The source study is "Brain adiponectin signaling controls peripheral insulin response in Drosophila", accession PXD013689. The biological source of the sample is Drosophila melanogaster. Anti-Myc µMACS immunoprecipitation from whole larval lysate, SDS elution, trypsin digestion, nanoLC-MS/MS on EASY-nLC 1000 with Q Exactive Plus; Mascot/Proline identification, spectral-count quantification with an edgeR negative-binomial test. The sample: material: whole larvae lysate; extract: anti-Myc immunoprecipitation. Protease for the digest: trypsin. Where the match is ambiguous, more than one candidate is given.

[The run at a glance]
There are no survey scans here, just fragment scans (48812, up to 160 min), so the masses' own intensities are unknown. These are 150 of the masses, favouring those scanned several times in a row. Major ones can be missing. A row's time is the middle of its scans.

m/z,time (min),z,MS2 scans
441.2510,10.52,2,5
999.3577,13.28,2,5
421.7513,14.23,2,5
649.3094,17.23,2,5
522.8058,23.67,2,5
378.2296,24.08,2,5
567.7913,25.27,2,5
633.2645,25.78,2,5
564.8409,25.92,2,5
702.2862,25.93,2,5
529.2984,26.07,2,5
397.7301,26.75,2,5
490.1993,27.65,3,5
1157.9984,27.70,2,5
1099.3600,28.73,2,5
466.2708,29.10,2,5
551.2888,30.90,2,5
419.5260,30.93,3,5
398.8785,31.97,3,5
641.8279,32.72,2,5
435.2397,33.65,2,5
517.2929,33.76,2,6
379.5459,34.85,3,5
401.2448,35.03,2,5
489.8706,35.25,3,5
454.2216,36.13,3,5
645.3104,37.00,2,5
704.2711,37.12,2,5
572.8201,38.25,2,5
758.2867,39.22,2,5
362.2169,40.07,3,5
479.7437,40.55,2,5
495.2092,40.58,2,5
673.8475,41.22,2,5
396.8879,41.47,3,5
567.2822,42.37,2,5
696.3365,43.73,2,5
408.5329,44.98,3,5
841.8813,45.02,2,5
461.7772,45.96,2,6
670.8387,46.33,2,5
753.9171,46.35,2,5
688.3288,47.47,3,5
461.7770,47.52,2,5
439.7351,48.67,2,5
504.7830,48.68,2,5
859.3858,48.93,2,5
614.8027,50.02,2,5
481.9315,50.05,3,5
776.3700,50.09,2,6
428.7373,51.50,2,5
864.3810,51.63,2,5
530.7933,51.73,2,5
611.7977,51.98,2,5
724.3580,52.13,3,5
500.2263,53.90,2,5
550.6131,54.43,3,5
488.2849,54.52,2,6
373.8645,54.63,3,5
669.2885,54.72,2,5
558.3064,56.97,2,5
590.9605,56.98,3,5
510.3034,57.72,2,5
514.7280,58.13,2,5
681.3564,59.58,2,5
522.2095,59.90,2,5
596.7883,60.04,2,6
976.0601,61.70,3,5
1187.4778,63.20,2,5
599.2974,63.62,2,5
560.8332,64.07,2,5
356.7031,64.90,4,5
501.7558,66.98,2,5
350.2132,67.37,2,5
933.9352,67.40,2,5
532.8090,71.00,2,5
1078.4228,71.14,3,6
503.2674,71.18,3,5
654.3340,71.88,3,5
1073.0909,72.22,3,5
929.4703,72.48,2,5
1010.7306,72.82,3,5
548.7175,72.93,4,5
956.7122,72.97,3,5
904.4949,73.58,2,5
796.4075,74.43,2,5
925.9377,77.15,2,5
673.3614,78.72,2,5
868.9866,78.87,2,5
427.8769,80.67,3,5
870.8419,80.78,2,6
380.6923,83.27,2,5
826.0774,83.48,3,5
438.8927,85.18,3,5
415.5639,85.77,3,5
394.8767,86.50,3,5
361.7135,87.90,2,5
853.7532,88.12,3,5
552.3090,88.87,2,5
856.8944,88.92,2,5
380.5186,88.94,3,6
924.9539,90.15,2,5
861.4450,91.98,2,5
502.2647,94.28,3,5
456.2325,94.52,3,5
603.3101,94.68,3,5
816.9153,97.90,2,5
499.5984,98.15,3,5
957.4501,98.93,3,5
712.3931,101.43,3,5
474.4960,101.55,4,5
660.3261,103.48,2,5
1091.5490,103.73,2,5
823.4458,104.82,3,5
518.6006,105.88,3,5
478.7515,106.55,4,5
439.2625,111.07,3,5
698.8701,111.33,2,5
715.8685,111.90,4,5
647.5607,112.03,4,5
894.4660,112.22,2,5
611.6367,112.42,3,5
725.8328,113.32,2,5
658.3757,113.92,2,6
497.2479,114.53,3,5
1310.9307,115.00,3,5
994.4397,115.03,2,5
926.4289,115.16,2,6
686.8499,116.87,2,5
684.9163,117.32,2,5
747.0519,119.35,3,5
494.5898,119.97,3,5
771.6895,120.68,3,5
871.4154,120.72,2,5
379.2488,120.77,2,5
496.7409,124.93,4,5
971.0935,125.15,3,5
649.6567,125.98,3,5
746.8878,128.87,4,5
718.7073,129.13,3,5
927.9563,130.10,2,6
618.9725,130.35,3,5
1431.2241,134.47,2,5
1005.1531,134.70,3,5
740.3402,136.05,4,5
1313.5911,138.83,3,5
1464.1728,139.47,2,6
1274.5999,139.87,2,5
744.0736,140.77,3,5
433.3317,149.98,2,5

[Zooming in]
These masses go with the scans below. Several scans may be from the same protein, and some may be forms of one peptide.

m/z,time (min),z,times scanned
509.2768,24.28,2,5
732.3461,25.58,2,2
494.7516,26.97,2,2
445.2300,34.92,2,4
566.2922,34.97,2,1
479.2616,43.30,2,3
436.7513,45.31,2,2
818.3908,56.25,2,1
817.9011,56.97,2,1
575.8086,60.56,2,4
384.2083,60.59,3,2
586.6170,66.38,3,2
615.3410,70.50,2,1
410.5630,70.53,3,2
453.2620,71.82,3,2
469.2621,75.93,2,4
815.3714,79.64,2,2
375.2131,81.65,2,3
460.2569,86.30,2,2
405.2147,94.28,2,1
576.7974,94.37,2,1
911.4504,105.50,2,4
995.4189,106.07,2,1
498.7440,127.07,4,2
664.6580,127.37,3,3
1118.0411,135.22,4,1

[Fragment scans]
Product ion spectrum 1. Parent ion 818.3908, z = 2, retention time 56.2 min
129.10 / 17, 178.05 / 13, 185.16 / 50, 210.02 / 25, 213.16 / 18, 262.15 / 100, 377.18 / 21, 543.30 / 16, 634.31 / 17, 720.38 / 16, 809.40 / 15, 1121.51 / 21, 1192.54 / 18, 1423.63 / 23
Sequence: IVSSGAGNQGMSAVN[Deamidated]SR
Probability correct: 90%
Next best: -
Assignments:
- a2, 185.16
- b2, 213.16
- y2, 262.15
- y3, 377.18
- y6, 634.31
- precursor-H2O++, 809.40
- y11, 1121.51
- y12, 1192.54
- y15, 1423.63

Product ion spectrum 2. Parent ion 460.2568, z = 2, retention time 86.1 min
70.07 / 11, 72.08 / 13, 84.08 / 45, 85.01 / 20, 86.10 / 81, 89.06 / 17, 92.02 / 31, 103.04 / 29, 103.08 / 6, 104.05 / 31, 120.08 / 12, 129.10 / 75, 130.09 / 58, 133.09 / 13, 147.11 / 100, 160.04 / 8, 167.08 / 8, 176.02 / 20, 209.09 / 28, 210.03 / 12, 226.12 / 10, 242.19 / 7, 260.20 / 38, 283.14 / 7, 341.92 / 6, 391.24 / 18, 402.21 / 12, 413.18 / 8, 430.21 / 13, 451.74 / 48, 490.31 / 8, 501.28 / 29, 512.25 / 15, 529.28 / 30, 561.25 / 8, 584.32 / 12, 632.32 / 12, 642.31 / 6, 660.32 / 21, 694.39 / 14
Sequence: KN[Ammonia-loss]GFVMLK
Probability correct: 75%
Next best: -
Assignments:
- immonium V, 72.08
- immonium K-NH3, 84.08
- immonium L/I, 86.10
- immonium M, 104.05
- immonium F, 120.08
- y1-H2O, 129.10
- y1-NH3, 130.09
- y1, 147.11
- b2-NH3, 209.09
- b2, 226.12
- y2-H2O, 242.19
- y2, 260.20
- b3, 283.14
- y3, 391.24
- a4, 402.21
- b4-NH3, 413.18
- b4, 430.21
- precursor-NH3++, 451.74
- y4, 490.31
- a5, 501.28
- b5-NH3, 512.25
- b5, 529.28
- a6, 632.32
- b6-H2O, 642.31
- b6, 660.32
- y6, 694.39

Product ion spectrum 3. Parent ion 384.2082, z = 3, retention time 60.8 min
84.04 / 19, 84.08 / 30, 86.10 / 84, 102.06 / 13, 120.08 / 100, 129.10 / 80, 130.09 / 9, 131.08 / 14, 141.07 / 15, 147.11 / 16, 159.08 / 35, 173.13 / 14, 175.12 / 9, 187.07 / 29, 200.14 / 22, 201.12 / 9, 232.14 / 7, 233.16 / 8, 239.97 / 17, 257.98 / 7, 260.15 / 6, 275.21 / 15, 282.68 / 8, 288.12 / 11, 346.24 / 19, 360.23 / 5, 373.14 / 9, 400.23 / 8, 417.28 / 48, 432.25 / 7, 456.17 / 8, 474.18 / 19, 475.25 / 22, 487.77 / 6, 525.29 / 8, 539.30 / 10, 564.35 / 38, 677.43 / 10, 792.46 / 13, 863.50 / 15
Sequence: TGEADIFAAKK
Probability correct: 99%
Next best: -
Assignments:
- immonium E-H2O, 84.04
- immonium K-NH3, 84.08
- immonium L/I, 86.10
- immonium E, 102.06
- immonium F, 120.08
- y1-H2O, 129.10
- y1-NH3, 130.09
- a2, 131.08
- b2-H2O, 141.07
- y1, 147.11
- b2, 159.08
- internal GE, 187.07
- internal AK, 200.14
- y2, 275.21
- y5++, 282.68
- b3, 288.12
- y3, 346.24
- internal GEAD, 373.14
- y4, 417.28
- y8++, 432.25
- b5-H2O, 456.17
- b5, 474.18
- y9-H2O++, 487.77
- y10++, 525.29
- y5, 564.35
- y6, 677.43
- y7, 792.46
- y8, 863.50

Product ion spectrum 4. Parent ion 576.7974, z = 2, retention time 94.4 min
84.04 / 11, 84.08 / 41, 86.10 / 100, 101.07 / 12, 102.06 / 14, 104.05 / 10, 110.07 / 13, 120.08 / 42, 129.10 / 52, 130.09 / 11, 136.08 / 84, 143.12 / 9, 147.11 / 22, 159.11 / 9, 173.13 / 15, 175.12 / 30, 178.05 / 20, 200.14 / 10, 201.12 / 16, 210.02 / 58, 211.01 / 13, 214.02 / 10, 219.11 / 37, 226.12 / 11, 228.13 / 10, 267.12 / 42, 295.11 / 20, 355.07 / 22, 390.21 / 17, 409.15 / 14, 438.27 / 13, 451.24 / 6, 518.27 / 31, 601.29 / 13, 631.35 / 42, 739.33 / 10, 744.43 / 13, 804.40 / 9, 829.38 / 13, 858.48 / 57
Sequence: YMNLLQGASR
Probability correct: 99%
Next best: -
Assignments:
- immonium Q-NH3, 84.04
- immonium L/I, 86.10
- immonium Q, 101.07
- immonium M, 104.05
- immonium Y, 136.08
- y1, 175.12
- internal NL-CO, 200.14
- internal NL, 228.13
- a2, 267.12
- b2, 295.11
- y4, 390.21
- b3, 409.15
- y5, 518.27
- y6, 631.35
- y7, 744.43
- y8, 858.48

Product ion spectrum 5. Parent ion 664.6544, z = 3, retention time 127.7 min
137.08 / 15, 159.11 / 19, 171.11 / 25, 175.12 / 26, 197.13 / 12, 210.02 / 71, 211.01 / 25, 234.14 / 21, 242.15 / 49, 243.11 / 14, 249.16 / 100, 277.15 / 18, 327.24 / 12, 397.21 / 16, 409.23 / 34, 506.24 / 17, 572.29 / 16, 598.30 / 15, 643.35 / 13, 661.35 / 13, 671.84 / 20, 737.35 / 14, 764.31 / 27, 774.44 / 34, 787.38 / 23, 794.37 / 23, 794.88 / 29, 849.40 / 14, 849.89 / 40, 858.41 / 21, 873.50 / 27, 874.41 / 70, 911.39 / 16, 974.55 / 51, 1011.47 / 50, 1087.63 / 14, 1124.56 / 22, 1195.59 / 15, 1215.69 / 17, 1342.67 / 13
Sequence: YLQNMFALHSSQYPHR
Probability correct: 99%
Next best: -
Assignments:
- y1, 175.12
- internal LQ, 242.15
- internal QN, 243.11
- a2, 249.16
- b2, 277.15
- y3, 409.23
- y8++, 506.24
- y4, 572.29
- y10++, 598.30
- y11++, 671.84
- y12++, 737.35
- y6, 787.38
- y13++, 794.37
- y13++ isotope, 794.88
- y14-H2O++, 849.40
- y14-NH3++, 849.89
- y14++, 858.41
- y7, 874.41
- y8, 1011.47
- y9, 1124.56
- y10, 1195.59
- y11, 1342.67

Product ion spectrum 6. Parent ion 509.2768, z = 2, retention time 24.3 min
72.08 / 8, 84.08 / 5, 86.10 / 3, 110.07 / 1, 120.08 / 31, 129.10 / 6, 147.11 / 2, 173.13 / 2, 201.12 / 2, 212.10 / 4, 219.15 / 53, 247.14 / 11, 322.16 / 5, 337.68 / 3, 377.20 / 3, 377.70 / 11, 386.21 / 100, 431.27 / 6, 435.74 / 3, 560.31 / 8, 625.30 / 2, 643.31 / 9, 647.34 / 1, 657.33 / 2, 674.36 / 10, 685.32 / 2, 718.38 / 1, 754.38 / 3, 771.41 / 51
Sequence: FVPNEQRK
Probability correct: 99%
Next best: -
Assignments:
- immonium V, 72.08
- immonium K-NH3, 84.08
- immonium F, 120.08
- y1-H2O, 129.10
- y1, 147.11
- internal PN, 212.10
- a2, 219.15
- b2, 247.14
- y5++, 337.68
- y6-H2O++, 377.20
- y6-NH3++, 377.70
- y6++, 386.21
- y3, 431.27
- y7++, 435.74
- y4, 560.31
- internal PNEQR, 625.30
- y5-NH3, 657.33
- y5, 674.36
- y6-NH3, 754.38
- y6, 771.41

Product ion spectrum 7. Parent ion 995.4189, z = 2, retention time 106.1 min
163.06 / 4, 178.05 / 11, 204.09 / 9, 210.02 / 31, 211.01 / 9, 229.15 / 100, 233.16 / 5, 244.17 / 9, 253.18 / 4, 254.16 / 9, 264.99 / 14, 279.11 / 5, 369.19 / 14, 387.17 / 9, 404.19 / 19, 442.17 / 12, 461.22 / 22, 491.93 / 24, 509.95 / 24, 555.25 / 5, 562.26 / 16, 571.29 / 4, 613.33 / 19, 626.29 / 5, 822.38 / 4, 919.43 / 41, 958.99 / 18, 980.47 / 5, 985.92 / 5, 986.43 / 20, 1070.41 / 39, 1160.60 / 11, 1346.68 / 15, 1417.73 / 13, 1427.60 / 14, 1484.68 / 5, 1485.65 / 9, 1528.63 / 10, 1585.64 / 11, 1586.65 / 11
Sequence: MRKC[Carbamidomethyl]C[Carbamidomethyl]SDYADIGEPC[Carbamidomethyl]K
Probability correct: 35%
Next best: -
Assignments:
- y3-NH3, 387.17
- y3, 404.19
- precursor-H2O++, 986.43
- b13, 1586.65

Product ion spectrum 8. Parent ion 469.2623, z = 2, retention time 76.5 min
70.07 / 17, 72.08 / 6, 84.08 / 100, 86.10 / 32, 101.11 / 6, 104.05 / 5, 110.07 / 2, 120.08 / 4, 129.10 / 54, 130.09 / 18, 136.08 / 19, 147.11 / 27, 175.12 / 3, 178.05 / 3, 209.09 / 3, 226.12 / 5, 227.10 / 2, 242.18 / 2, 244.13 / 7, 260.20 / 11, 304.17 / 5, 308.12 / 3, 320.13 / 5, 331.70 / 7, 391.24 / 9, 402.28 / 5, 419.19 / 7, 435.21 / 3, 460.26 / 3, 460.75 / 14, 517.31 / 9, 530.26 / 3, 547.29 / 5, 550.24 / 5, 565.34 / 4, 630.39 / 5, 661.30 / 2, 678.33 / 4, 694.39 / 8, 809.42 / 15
Sequence: KN[Deamidated]GFVMLK
Probability correct: 99%
Next best: -
Assignments:
- immonium V, 72.08
- immonium K-NH3, 84.08
- immonium L/I, 86.10
- a1, 101.11
- immonium M, 104.05
- immonium F, 120.08
- y1-H2O, 129.10
- y1-NH3, 130.09
- y1, 147.11
- b2-H2O, 226.12
- b2-NH3, 227.10
- y2-H2O, 242.18
- b2, 244.13
- y2, 260.20
- internal GFV, 304.17
- internal N[Deamidated]GF, 320.13
- y3, 391.24
- internal N[Deamidated]GFV, 419.19
- internal GFVM, 435.21
- precursor-H2O++, 460.26
- precursor-NH3++, 460.75
- b5-NH3, 530.26
- b5, 547.29
- b6-NH3, 661.30
- b6, 678.33
- y6, 694.39
- y7, 809.42

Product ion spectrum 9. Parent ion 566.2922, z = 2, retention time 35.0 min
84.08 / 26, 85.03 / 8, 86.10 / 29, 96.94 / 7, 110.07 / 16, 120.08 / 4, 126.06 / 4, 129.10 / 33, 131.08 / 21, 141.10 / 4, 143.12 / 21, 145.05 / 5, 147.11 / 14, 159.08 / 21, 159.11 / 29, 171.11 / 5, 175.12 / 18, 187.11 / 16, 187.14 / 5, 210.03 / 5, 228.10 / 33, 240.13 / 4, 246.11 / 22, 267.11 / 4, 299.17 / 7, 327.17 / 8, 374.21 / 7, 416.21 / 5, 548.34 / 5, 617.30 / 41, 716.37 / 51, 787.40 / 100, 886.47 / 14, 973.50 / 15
Sequence: SASVAVNEQAR
Probability correct: 99%
Next best: -
Assignments:
- a2, 131.08
- internal VA-CO, 143.12
- b2, 159.08
- internal SV-CO, 159.11
- internal VA, 171.11
- y1, 175.12
- internal SV, 187.11
- b3-H2O, 228.10
- b3, 246.11
- b4-H2O, 327.17
- y3, 374.21
- b5, 416.21
- y5, 617.30
- y6, 716.37
- y7, 787.40
- y8, 886.47
- y9, 973.50

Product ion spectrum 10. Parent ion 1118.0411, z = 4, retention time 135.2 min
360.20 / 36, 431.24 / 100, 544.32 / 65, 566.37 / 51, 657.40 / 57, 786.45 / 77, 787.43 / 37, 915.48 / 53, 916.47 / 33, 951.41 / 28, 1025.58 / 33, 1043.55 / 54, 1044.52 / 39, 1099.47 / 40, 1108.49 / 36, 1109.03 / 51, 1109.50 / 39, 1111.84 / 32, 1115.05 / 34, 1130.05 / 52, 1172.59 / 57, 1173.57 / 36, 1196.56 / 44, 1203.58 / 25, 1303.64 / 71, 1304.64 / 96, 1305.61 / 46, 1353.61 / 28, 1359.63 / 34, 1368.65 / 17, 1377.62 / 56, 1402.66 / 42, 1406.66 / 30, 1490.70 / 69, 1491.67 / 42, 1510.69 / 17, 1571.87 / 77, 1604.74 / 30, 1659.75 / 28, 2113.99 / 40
Sequence: LYQQLDDKDEEINQQSQYAEQLKEQVMEQEELIANAR at M+2
Probability correct: 55%
Next best: LYQQLDDKDEEINQQSQ[Deamidated]YAEQLKEQVMEQEELIANAR at M+1 (25%)
Deamidation and a 13C precursor both add about 1 Da.
Assignments, taking the likeliest candidate:
- y3, 360.20
- y4, 431.24
- y5, 544.32
- y6, 657.40
- y7, 786.45
- y8, 915.48
- y9, 1043.55
- y19++, 1115.05
- y10, 1172.59
- y11, 1303.64
- y11 isotope, 1304.64
- b11-H2O, 1359.63
- b11, 1377.62
- b12, 1490.70
- b13, 1604.74

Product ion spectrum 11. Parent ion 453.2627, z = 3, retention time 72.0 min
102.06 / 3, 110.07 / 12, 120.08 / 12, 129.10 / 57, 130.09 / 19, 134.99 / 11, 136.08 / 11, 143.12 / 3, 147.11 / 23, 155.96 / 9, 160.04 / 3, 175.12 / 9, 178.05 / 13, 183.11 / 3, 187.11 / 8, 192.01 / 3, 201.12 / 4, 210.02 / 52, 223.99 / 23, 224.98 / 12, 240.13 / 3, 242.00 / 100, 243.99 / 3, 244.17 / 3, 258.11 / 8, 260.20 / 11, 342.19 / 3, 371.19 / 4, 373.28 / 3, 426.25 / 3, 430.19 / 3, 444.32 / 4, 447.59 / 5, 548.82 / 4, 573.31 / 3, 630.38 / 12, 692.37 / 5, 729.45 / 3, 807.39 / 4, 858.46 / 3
Sequence: KDQKEVDAALLK
Probability correct: 99%
Next best: -
Assignments:
- immonium E, 102.06
- y1-H2O, 129.10
- y1-NH3, 130.09
- y1, 147.11
- y2, 260.20
- y3, 373.28
- y4, 444.32
- precursor-NH3+++, 447.59
- y10-H2O++, 548.82
- y6, 630.38
- y7, 729.45

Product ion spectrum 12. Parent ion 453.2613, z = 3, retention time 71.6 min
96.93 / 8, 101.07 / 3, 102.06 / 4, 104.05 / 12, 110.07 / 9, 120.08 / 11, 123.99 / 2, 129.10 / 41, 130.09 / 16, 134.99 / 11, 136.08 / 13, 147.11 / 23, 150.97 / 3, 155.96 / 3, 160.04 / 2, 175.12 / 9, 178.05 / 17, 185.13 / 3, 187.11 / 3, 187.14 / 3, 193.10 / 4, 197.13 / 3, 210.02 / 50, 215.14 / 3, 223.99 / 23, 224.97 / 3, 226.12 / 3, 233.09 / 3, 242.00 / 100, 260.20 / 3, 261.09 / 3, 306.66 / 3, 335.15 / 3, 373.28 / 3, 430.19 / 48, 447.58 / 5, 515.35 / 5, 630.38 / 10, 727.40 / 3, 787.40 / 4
Same precursor as scan 11 and at about the same time. The peaks in common include that scan's y1, y2, y3 and y6.
Sequence: KDQKEVDAALLK
Probability correct: 90%
Next best: -
Assignments:
- immonium Q, 101.07
- immonium E, 102.06
- y1-H2O, 129.10
- y1-NH3, 130.09
- y1, 147.11
- y3++, 187.14
- b2-H2O, 226.12
- y2, 260.20
- b5-NH3++, 306.66
- y3, 373.28
- precursor-NH3+++, 447.58
- y5, 515.35
- y6, 630.38

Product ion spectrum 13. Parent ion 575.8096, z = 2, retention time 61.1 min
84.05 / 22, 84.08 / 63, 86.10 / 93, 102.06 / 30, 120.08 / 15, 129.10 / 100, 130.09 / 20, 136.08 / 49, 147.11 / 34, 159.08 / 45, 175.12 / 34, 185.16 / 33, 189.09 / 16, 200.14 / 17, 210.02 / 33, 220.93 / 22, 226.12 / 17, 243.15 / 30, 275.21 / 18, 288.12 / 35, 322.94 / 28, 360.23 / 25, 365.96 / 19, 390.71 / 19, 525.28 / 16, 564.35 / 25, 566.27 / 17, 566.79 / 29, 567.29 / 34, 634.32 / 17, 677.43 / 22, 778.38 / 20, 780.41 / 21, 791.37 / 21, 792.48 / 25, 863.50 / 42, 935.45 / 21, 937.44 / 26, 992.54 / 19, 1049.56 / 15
Same neutral mass as scan 3, at another charge and at about the same time. The peaks in common include that scan's b2, b3, y1, y2, y5, y6, y8 and y10++.
Sequence: TGEADIFAAKK
Probability correct: 99%
Next best: -
Assignments:
- immonium E-H2O, 84.05
- immonium K-NH3, 84.08
- immonium L/I, 86.10
- immonium E, 102.06
- immonium F, 120.08
- y1-H2O, 129.10
- y1-NH3, 130.09
- y1, 147.11
- b2, 159.08
- y2, 275.21
- b3, 288.12
- y10++, 525.28
- y5, 564.35
- precursor-NH3++, 567.29
- y6, 677.43
- y8, 863.50
- y9, 992.54
- y10, 1049.56

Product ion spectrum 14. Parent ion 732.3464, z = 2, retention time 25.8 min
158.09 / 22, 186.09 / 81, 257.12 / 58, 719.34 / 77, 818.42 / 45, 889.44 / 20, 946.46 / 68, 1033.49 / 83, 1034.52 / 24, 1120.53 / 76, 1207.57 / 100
Sequence: NAASSSGAVNNSASAR
Probability correct: 99%
Next best: -
Assignments:
- a2, 158.09
- b2, 186.09
- b3, 257.12
- y7, 719.34
- y8, 818.42
- y9, 889.44
- y10, 946.46
- y11, 1033.49
- y12, 1120.53
- y13, 1207.57

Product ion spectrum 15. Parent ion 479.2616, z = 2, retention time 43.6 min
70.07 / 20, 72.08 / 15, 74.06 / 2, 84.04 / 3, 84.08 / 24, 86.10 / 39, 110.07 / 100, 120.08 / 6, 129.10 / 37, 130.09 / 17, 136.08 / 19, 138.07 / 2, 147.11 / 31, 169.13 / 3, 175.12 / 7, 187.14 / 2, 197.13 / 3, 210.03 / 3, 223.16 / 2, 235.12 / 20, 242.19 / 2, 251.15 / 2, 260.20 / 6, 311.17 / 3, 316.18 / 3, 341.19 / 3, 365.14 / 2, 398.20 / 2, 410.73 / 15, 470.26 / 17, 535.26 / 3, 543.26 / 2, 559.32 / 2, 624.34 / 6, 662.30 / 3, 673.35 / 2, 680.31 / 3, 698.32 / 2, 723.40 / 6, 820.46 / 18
Sequence: HPVNSYLK
Probability correct: 99%
Next best: -
Assignments:
- immonium P, 70.07
- immonium V, 72.08
- immonium K-NH3, 84.08
- immonium L/I, 86.10
- immonium H, 110.07
- y1-H2O, 129.10
- y1-NH3, 130.09
- immonium Y, 136.08
- y1, 147.11
- internal PV-CO, 169.13
- internal PV, 197.13
- b2, 235.12
- y2-H2O, 242.19
- y2, 260.20
- internal PVN, 311.17
- b3-H2O, 316.18
- internal NSY, 365.14
- internal PVNS, 398.20
- y7++, 410.73
- precursor-H2O++, 470.26
- b5, 535.26
- y5, 624.34
- b6-H2O, 680.31
- b6, 698.32
- y6, 723.40
- y7, 820.46

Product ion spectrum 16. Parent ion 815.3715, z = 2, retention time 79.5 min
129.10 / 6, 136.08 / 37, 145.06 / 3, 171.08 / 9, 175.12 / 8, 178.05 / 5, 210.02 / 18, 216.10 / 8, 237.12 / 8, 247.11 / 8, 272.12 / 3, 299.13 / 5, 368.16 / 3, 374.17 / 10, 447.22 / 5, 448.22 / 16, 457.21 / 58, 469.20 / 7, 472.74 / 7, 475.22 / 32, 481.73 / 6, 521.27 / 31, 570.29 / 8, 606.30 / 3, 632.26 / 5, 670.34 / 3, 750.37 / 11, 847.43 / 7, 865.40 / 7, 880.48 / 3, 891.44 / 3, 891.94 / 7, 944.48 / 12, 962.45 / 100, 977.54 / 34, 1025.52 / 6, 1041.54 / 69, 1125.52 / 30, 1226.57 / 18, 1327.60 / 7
Sequence: SGASTTYPMQC[Carbamidomethyl]SALR
Probability correct: 99%
Next best: -
Assignments:
- immonium Y, 136.08
- b2, 145.06
- y1, 175.12
- b3, 216.10
- y8++, 481.73
- y5, 606.30
- y7, 865.40
- y8, 962.45
- y9, 1125.52
- y10, 1226.57
- y11, 1327.60

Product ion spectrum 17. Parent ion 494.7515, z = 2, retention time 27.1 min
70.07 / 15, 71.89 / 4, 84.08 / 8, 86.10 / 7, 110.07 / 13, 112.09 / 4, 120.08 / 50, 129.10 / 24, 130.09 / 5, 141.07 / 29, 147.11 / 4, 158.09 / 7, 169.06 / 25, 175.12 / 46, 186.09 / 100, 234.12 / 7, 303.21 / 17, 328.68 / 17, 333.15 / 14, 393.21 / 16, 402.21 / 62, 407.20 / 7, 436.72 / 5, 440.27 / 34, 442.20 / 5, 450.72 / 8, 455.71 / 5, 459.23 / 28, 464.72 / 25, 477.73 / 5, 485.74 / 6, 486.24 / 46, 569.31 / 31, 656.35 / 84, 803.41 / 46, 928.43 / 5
Sequence: ANFSEHKR
Probability correct: 99%
Next best: -
Assignments:
- immonium K-NH3, 84.08
- immonium H, 110.07
- immonium R-NH3, 112.09
- immonium F, 120.08
- a2, 158.09
- b2-NH3, 169.06
- y1, 175.12
- b2, 186.09
- y2, 303.21
- y5++, 328.68
- b3, 333.15
- y6-H2O++, 393.21
- y6++, 402.21
- y3, 440.27
- y7-NH3++, 450.72
- y7++, 459.23
- precursor-H2O++, 485.74
- precursor-NH3++, 486.24
- y4, 569.31
- y5, 656.35
- y6, 803.41

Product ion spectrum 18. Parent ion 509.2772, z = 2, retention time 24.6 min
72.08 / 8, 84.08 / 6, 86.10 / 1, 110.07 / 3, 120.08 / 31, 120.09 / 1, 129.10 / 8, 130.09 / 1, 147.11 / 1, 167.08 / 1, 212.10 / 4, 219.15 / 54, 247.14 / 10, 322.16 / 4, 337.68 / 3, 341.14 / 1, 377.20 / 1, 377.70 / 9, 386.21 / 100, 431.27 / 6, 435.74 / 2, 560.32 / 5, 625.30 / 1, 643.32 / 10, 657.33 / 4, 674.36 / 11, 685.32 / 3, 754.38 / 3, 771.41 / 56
The same precursor as scan 6 and at about the same time. Recurring here: that scan's y1, y3, y4, y5, y5++, y6, y6++ and y7++.
Sequence: FVPNEQRK
Probability correct: 99%
Next best: -
Assignments:
- immonium V, 72.08
- immonium K-NH3, 84.08
- immonium F, 120.08
- y1-H2O, 129.10
- y1-NH3, 130.09
- y1, 147.11
- internal PN, 212.10
- a2, 219.15
- b2, 247.14
- y5++, 337.68
- internal PNE, 341.14
- y6-H2O++, 377.20
- y6-NH3++, 377.70
- y6++, 386.21
- y3, 431.27
- y7++, 435.74
- y4, 560.32
- internal PNEQR, 625.30
- y5-NH3, 657.33
- y5, 674.36
- y6-NH3, 754.38
- y6, 771.41

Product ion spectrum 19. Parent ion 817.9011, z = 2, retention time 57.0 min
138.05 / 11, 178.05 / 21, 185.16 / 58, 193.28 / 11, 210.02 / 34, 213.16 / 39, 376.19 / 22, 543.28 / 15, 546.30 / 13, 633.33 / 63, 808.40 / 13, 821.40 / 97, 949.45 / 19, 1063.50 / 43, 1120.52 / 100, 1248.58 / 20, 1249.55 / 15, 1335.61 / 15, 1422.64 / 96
Compared with scan 1, this peptide measures about 0.98 Da lighter. The peaks in common include that scan's b2. Shifted by that mass: scan 1's y3 to 376.19, y6 to 633.33, y11 to 1120.52, y15 to 1422.64.
Sequence: IVSSGAGNQGMSAVNSR
Probability correct: 99%
Next best: -
Assignments:
- a2, 185.16
- b2, 213.16
- y3, 376.19
- y5, 546.30
- y6, 633.33
- y8, 821.40
- y9, 949.45
- y10, 1063.50
- y11, 1120.52
- y13, 1248.58
- y14, 1335.61
- y15, 1422.64

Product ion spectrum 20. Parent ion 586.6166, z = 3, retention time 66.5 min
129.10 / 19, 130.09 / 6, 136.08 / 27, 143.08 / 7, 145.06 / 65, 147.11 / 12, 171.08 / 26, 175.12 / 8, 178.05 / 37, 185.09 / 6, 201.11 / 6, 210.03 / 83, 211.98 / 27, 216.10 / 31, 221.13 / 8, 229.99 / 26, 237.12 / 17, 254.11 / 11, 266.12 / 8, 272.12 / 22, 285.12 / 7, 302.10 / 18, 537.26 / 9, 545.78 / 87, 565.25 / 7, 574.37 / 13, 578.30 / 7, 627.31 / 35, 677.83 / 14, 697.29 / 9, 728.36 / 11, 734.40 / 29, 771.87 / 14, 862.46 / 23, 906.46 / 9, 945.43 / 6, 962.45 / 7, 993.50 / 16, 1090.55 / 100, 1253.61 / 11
Against scan 16, this peptide measures about 128.10 Da heavier. The peaks in common include that scan's b2 and b3. Shifted by that mass, divided by the ion's charge: scan 16's y5 to 734.40 (y6 here), y7 to 993.50 (y8 here), y8 to 1090.55 (y9 here), y8++ to 545.78 (y9++ here), y9 to 1253.61 (y10 here).
Sequence: SGASTTYPMQC[Carbamidomethyl]SALRK
Probability correct: 99%
Next best: -
Assignments:
- y1-H2O, 129.10
- y1-NH3, 130.09
- immonium Y, 136.08
- b2, 145.06
- y1, 147.11
- b3, 216.10
- b4-H2O, 285.12
- y9-NH3++, 537.26
- y9++, 545.78
- y5, 574.37
- y10++, 627.31
- y11++, 677.83
- y12++, 728.36
- y6, 734.40
- y13++, 771.87
- y7, 862.46
- y8, 993.50
- y9, 1090.55
- y10, 1253.61

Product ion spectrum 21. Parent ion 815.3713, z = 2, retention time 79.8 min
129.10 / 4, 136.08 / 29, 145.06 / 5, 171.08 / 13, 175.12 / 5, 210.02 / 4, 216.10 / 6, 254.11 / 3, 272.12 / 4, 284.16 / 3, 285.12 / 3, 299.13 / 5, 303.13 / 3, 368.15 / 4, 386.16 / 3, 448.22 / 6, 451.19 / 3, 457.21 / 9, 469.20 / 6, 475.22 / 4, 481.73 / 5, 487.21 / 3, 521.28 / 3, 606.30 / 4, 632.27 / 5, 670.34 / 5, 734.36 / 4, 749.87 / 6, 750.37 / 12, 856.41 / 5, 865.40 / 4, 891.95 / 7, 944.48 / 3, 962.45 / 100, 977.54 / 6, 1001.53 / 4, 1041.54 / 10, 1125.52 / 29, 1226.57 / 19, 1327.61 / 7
The same precursor as scan 16 and at about the same time. The peaks in common include scan 16's y1, y5, y7, y8, y8++, y9, y10 and y11.
Sequence: SGASTTYPMQC[Carbamidomethyl]SALR
Probability correct: 99%
Next best: -
Assignments:
- immonium Y, 136.08
- b2, 145.06
- y1, 175.12
- b3, 216.10
- b4-H2O, 285.12
- b4, 303.13
- b5-H2O, 386.16
- y8++, 481.73
- b6-H2O, 487.21
- y5, 606.30
- y6, 734.36
- y7, 865.40
- y8, 962.45
- y9, 1125.52
- y10, 1226.57
- y11, 1327.61

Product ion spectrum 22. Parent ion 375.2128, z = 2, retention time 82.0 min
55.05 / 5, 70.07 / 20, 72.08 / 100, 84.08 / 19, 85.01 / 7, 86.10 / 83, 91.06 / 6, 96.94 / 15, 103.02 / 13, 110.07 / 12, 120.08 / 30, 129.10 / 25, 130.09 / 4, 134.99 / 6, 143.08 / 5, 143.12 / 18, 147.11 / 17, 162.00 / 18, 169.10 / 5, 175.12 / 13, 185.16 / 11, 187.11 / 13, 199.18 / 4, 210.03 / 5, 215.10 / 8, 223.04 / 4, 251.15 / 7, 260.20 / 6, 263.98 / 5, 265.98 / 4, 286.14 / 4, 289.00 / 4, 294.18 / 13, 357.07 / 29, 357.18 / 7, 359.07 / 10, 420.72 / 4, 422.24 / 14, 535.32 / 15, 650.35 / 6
Sequence: VDLGAFK
Probability correct: 99%
Next best: -
Assignments:
- immonium V, 72.08
- immonium K-NH3, 84.08
- immonium L/I, 86.10
- immonium F, 120.08
- y1-H2O, 129.10
- y1-NH3, 130.09
- y1, 147.11
- a2, 187.11
- b2, 215.10
- y2, 294.18
- internal DLGA, 357.18
- y4, 422.24
- y5, 535.32
- y6, 650.35

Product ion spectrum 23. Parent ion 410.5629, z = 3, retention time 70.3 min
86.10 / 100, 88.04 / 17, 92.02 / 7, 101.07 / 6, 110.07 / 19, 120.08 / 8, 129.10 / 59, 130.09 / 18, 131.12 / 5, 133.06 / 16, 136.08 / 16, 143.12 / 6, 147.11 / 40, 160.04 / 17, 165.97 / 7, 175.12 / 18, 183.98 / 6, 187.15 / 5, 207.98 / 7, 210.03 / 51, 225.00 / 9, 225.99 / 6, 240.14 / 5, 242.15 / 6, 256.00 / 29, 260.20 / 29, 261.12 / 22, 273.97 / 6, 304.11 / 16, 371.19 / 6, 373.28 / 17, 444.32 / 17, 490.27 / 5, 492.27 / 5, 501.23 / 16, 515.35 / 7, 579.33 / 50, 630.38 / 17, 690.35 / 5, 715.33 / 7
Relative to scan 12, the neutral mass is about 128.10 Da lighter. Recurring here: that scan's y1, y2, y3, y3++, y5 and y6.
Sequence: DQKEVDAALLK
Probability correct: 99%
Next best: -
Assignments:
- immonium L/I, 86.10
- a1, 88.04
- immonium Q, 101.07
- y1-H2O, 129.10
- y1-NH3, 130.09
- y1, 147.11
- y3++, 187.15
- y2, 260.20
- internal DAAL, 371.19
- y3, 373.28
- y4, 444.32
- b4, 501.23
- y5, 515.35
- y6, 630.38
- b6, 715.33

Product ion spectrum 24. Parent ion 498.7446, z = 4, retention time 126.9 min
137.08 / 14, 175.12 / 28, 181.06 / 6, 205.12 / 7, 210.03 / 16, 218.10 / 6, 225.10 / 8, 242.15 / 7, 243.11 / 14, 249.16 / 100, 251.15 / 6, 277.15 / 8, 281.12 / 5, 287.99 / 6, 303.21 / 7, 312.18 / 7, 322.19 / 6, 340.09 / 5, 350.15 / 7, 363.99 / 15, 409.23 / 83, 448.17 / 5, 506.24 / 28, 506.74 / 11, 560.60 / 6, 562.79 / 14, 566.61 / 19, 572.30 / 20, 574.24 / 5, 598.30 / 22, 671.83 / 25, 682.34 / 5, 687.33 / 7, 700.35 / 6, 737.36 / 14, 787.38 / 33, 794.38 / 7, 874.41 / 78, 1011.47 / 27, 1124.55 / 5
The same neutral mass as scan 5, in a different charge state. The peaks in common include scan 5's y7, y8, y8++, y9, y10++, y11++, y12++ and y13++.
Sequence: YLQNMFALHSSQYPHR
Probability correct: 99%
Next best: -
Assignments:
- y3+++, 137.08
- y1, 175.12
- y3++, 205.12
- internal HS, 225.10
- internal LQ, 242.15
- internal QN, 243.11
- a2, 249.16
- internal LH, 251.15
- b2, 277.15
- y2, 312.18
- internal ALH, 322.19
- internal MFA, 350.15
- y3, 409.23
- y8++, 506.24
- y9++, 562.79
- y4, 572.30
- y10++, 598.30
- y11++, 671.83
- y5, 700.35
- y12++, 737.36
- y6, 787.38
- y13++, 794.38
- y7, 874.41
- y8, 1011.47
- y9, 1124.55

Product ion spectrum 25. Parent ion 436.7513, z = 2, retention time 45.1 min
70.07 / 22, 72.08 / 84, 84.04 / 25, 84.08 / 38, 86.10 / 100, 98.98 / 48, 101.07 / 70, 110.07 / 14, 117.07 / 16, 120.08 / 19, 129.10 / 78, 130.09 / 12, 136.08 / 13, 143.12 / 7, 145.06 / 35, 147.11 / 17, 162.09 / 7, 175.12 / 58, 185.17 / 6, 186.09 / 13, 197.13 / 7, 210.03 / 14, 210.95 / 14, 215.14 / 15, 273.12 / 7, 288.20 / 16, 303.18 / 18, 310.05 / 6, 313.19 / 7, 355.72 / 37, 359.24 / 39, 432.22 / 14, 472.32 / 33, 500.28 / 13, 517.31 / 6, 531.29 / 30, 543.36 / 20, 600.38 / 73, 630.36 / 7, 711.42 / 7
Sequence: SGQGAIAIR
Probability correct: 99%
Next best: -
Assignments:
- immonium Q-NH3, 84.04
- immonium L/I, 86.10
- immonium Q, 101.07
- a2, 117.07
- b2, 145.06
- y1, 175.12
- b3, 273.12
- y2, 288.20
- internal GAIA, 313.19
- y3, 359.24
- y4, 472.32
- y5, 543.36
- y6, 600.38
- y7-NH3, 711.42

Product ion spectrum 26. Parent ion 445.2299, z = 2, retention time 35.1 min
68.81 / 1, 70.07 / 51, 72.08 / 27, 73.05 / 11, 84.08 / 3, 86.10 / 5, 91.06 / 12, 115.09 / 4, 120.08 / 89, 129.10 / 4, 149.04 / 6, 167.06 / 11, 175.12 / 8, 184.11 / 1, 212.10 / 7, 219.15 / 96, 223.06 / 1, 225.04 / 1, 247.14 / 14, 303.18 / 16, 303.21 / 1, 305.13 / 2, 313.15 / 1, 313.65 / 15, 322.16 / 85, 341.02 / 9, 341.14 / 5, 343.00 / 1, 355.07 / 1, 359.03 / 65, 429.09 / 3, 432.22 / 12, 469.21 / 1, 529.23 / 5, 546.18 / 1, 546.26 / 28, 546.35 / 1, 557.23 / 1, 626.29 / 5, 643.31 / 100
Relative to scan 6, this peptide measures about 128.09 Da lighter. The peaks in common include scan 6's b2. Shifted by that mass, divided by the ion's charge: that scan's y3 to 303.18 (y2 here), y4 to 432.22 (y3 here), y5 to 546.26 (y4 here), y6 to 643.31 (y5 here), y6++ to 322.16 (y5++ here).
Sequence: FVPNEQR
Probability correct: 99%
Next best: -
Assignments:
- immonium P, 70.07
- immonium V, 72.08
- immonium F, 120.08
- y1, 175.12
- internal PN-CO, 184.11
- internal PN, 212.10
- a2, 219.15
- b2, 247.14
- y2, 303.18
- y5-H2O++, 313.15
- y5-NH3++, 313.65
- y5++, 322.16
- internal PNE, 341.14
- y3, 432.22
- internal PNEQ, 469.21
- y4-NH3, 529.23
- y4, 546.26
- y5-NH3, 626.29
- y5, 643.31

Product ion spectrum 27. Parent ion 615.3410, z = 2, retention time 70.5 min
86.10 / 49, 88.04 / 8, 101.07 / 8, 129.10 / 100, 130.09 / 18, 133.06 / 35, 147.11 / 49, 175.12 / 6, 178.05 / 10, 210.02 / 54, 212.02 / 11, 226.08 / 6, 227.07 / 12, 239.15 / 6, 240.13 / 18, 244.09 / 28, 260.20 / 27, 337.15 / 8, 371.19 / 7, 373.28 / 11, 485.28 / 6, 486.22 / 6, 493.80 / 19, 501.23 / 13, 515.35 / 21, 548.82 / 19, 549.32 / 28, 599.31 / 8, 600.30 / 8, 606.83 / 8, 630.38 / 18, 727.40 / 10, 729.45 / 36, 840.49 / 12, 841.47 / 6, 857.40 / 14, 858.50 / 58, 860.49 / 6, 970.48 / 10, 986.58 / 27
Same neutral mass as scan 23, in a different charge state and at about the same time. Shared peaks include that scan's b4, y1, y2, y3, y5 and y6.
Sequence: DQKEVDAALLK
Probability correct: 99%
Next best: -
Assignments:
- immonium L/I, 86.10
- a1, 88.04
- immonium Q, 101.07
- y1-H2O, 129.10
- y1-NH3, 130.09
- y1, 147.11
- b2-H2O, 226.08
- b2-NH3, 227.07
- b2, 244.09
- y2, 260.20
- internal DAAL, 371.19
- y3, 373.28
- y9-NH3++, 485.28
- y9++, 493.80
- b4, 501.23
- y5, 515.35
- y10-H2O++, 548.82
- y10-NH3++, 549.32
- b5, 600.30
- precursor-NH3++, 606.83
- y6, 630.38
- y7, 729.45
- y8-NH3, 841.47
- b8, 857.40
- y8, 858.50
- b9, 970.48
- y9, 986.58

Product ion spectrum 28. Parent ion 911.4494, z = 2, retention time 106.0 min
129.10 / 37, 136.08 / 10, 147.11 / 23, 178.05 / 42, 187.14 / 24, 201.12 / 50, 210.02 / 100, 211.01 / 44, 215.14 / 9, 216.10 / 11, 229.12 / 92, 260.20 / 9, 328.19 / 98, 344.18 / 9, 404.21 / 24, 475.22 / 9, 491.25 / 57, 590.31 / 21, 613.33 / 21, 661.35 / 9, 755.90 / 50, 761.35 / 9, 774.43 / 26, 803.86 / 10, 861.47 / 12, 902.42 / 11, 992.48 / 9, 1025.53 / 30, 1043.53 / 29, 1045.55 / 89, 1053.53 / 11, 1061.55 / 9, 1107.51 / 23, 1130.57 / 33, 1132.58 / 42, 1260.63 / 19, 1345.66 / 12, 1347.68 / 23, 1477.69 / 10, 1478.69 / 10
Sequence: TLEEQIDSLREEC[Carbamidomethyl]AK at M+1
Probability correct: 60%
Next best: -
Assignments:
- y1-H2O, 129.10
- y1, 147.11
- a2, 187.14
- y2-NH3, 201.12
- b2, 215.14
- b3, 344.18
- y13++, 803.86
- precursor-NH3++, 902.42
- y8, 992.48
- y9, 1107.51
- y12, 1477.69
- y12 isotope, 1478.69

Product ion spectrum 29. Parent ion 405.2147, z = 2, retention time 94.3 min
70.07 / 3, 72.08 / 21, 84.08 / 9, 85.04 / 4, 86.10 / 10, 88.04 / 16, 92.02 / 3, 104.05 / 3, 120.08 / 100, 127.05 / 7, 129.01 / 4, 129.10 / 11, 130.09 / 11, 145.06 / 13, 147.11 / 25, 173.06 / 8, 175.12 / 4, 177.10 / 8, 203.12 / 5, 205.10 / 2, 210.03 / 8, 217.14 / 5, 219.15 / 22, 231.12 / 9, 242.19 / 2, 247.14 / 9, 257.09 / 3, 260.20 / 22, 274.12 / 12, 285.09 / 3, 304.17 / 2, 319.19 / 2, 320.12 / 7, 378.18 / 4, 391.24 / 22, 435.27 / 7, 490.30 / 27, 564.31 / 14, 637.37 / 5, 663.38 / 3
Against scan 8, the neutral mass is about 128.10 Da lighter. Shared peaks include that scan's y1, y2 and y3.
Sequence: N[Deamidated]GFVMLK
Probability correct: 98%
Next best: -
Assignments:
- immonium V, 72.08
- immonium K-NH3, 84.08
- immonium L/I, 86.10
- a1, 88.04
- immonium M, 104.05
- immonium F, 120.08
- y1-H2O, 129.10
- y1-NH3, 130.09
- a2, 145.06
- y1, 147.11
- b2, 173.06
- internal GF-CO, 177.10
- internal VM-CO, 203.12
- internal GF, 205.10
- internal FV-CO, 219.15
- internal VM, 231.12
- y2-H2O, 242.19
- internal FV, 247.14
- y2, 260.20
- internal GFV, 304.17
- y5++, 319.19
- b3, 320.12
- internal FVM, 378.18
- y3, 391.24
- y4, 490.30
- y5, 637.37

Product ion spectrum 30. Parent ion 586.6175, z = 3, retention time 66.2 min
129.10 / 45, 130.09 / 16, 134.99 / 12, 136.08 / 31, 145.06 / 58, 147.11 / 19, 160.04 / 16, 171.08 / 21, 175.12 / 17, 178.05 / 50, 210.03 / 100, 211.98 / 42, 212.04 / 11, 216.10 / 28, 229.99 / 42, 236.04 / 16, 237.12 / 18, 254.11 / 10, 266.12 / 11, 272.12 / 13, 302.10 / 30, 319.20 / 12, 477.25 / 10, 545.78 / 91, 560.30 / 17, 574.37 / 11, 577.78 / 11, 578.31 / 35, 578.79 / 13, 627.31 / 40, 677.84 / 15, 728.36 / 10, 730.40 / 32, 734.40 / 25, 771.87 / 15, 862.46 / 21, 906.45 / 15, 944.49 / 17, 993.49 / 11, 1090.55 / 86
Same precursor as scan 20 and at about the same time. The peaks in common include scan 20's y7, y8, y9, y9++, y10++, y11++, y12++ and y13++.
Sequence: SGASTTYPMQC[Carbamidomethyl]SALRK
Probability correct: 99%
Next best: -
Assignments:
- y1-H2O, 129.10
- y1-NH3, 130.09
- immonium Y, 136.08
- b2, 145.06
- y1, 147.11
- b3, 216.10
- y9++, 545.78
- y5, 574.37
- y10++, 627.31
- y11++, 677.84
- y12++, 728.36
- y6, 734.40
- y13++, 771.87
- y7, 862.46
- y8, 993.49
- y9, 1090.55

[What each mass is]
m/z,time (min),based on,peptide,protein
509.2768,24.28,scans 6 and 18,FVPNEQRK,RpL6
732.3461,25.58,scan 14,NAASSSGAVNNSASAR,RE74585p (Q9VN39)
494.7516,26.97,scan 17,ANFSEHKR,RpL6
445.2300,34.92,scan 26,FVPNEQR,RpL6
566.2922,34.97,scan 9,SASVAVNEQAR,Khc
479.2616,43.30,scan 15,HPVNSYLK,RpL6
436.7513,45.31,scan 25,SGQGAIAIR,Khc
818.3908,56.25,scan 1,IVSSGAGNQGMSAVN[Deamidated]SR,RE74585p (Q9VN39)
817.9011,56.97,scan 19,IVSSGAGNQGMSAVNSR,RE74585p (Q9VN39)
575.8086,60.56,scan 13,TGEADIFAAKK,RpL6
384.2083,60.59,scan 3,TGEADIFAAKK,RpL6
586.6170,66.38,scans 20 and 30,SGASTTYPMQC[Carbamidomethyl]SALRK,eEF5
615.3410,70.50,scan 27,DQKEVDAALLK,RpL6
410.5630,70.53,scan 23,DQKEVDAALLK,RpL6
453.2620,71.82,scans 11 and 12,KDQKEVDAALLK,RpL6
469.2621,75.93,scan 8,KN[Deamidated]GFVMLK,eEF5
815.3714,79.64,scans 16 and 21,SGASTTYPMQC[Carbamidomethyl]SALR,eEF5
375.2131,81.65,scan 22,VDLGAFK,RpL6
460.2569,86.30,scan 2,KN[Ammonia-loss]GFVMLK (uncertain),"eEF5, if the peptide is right"
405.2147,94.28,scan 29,N[Deamidated]GFVMLK,eEF5
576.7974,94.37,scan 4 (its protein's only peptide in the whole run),YMNLLQGASR,Mitofilin (rests on one peptide)
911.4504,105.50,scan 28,TLEEQIDSLREEC[Carbamidomethyl]AK at M+1 (uncertain),"Khc, if the peptide is right"
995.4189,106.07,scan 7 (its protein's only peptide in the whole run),MRKC[Carbamidomethyl]C[Carbamidomethyl]SDYADIGEPC[Carbamidomethyl]K (only a guess),"Uncharacterized protein, isoform H (Q9VG05), if the peptide is right (rests on one peptide)"
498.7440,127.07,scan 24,YLQNMFALHSSQYPHR,RpL6
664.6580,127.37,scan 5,YLQNMFALHSSQYPHR,RpL6
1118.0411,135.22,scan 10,LYQQLDDKDEEINQQSQYAEQLKEQVMEQEELIANAR at M+2 (uncertain),"Khc, if the peptide is right"

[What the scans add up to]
- Scans 1, 14 and 19: 2 peptides of RE74585p (Dmel\CG9775, Q9VN39). These scans cover residues 35-51 and 295-310 of its 421 residues.
- Scans 3, 5, 6, 11, 12, 13, 15, 17, 18, 22, 23, 24, 26 and 27: 9 peptides of Large ribosomal subunit protein eL6 (RpL6, Q9V9W3). These scans cover residues 20-27, 101-108, 171-177, 198-208, 211-230 and 244-259 of its 262 residues.
- Scans 8, 16, 20, 21, 29 and 30: 4 peptides of Eukaryotic translation initiation factor 5A (eEF5, Q9GU68). These scans cover residues 13-35 of its 159 residues. Scan 2 may belong here too.
- Scans 9 and 25: 2 peptides of Kinesin heavy chain (Khc, P17210). These scans cover residues 426-436 and 948-956 of its 975 residues. Scans 10 and 28 may belong here too.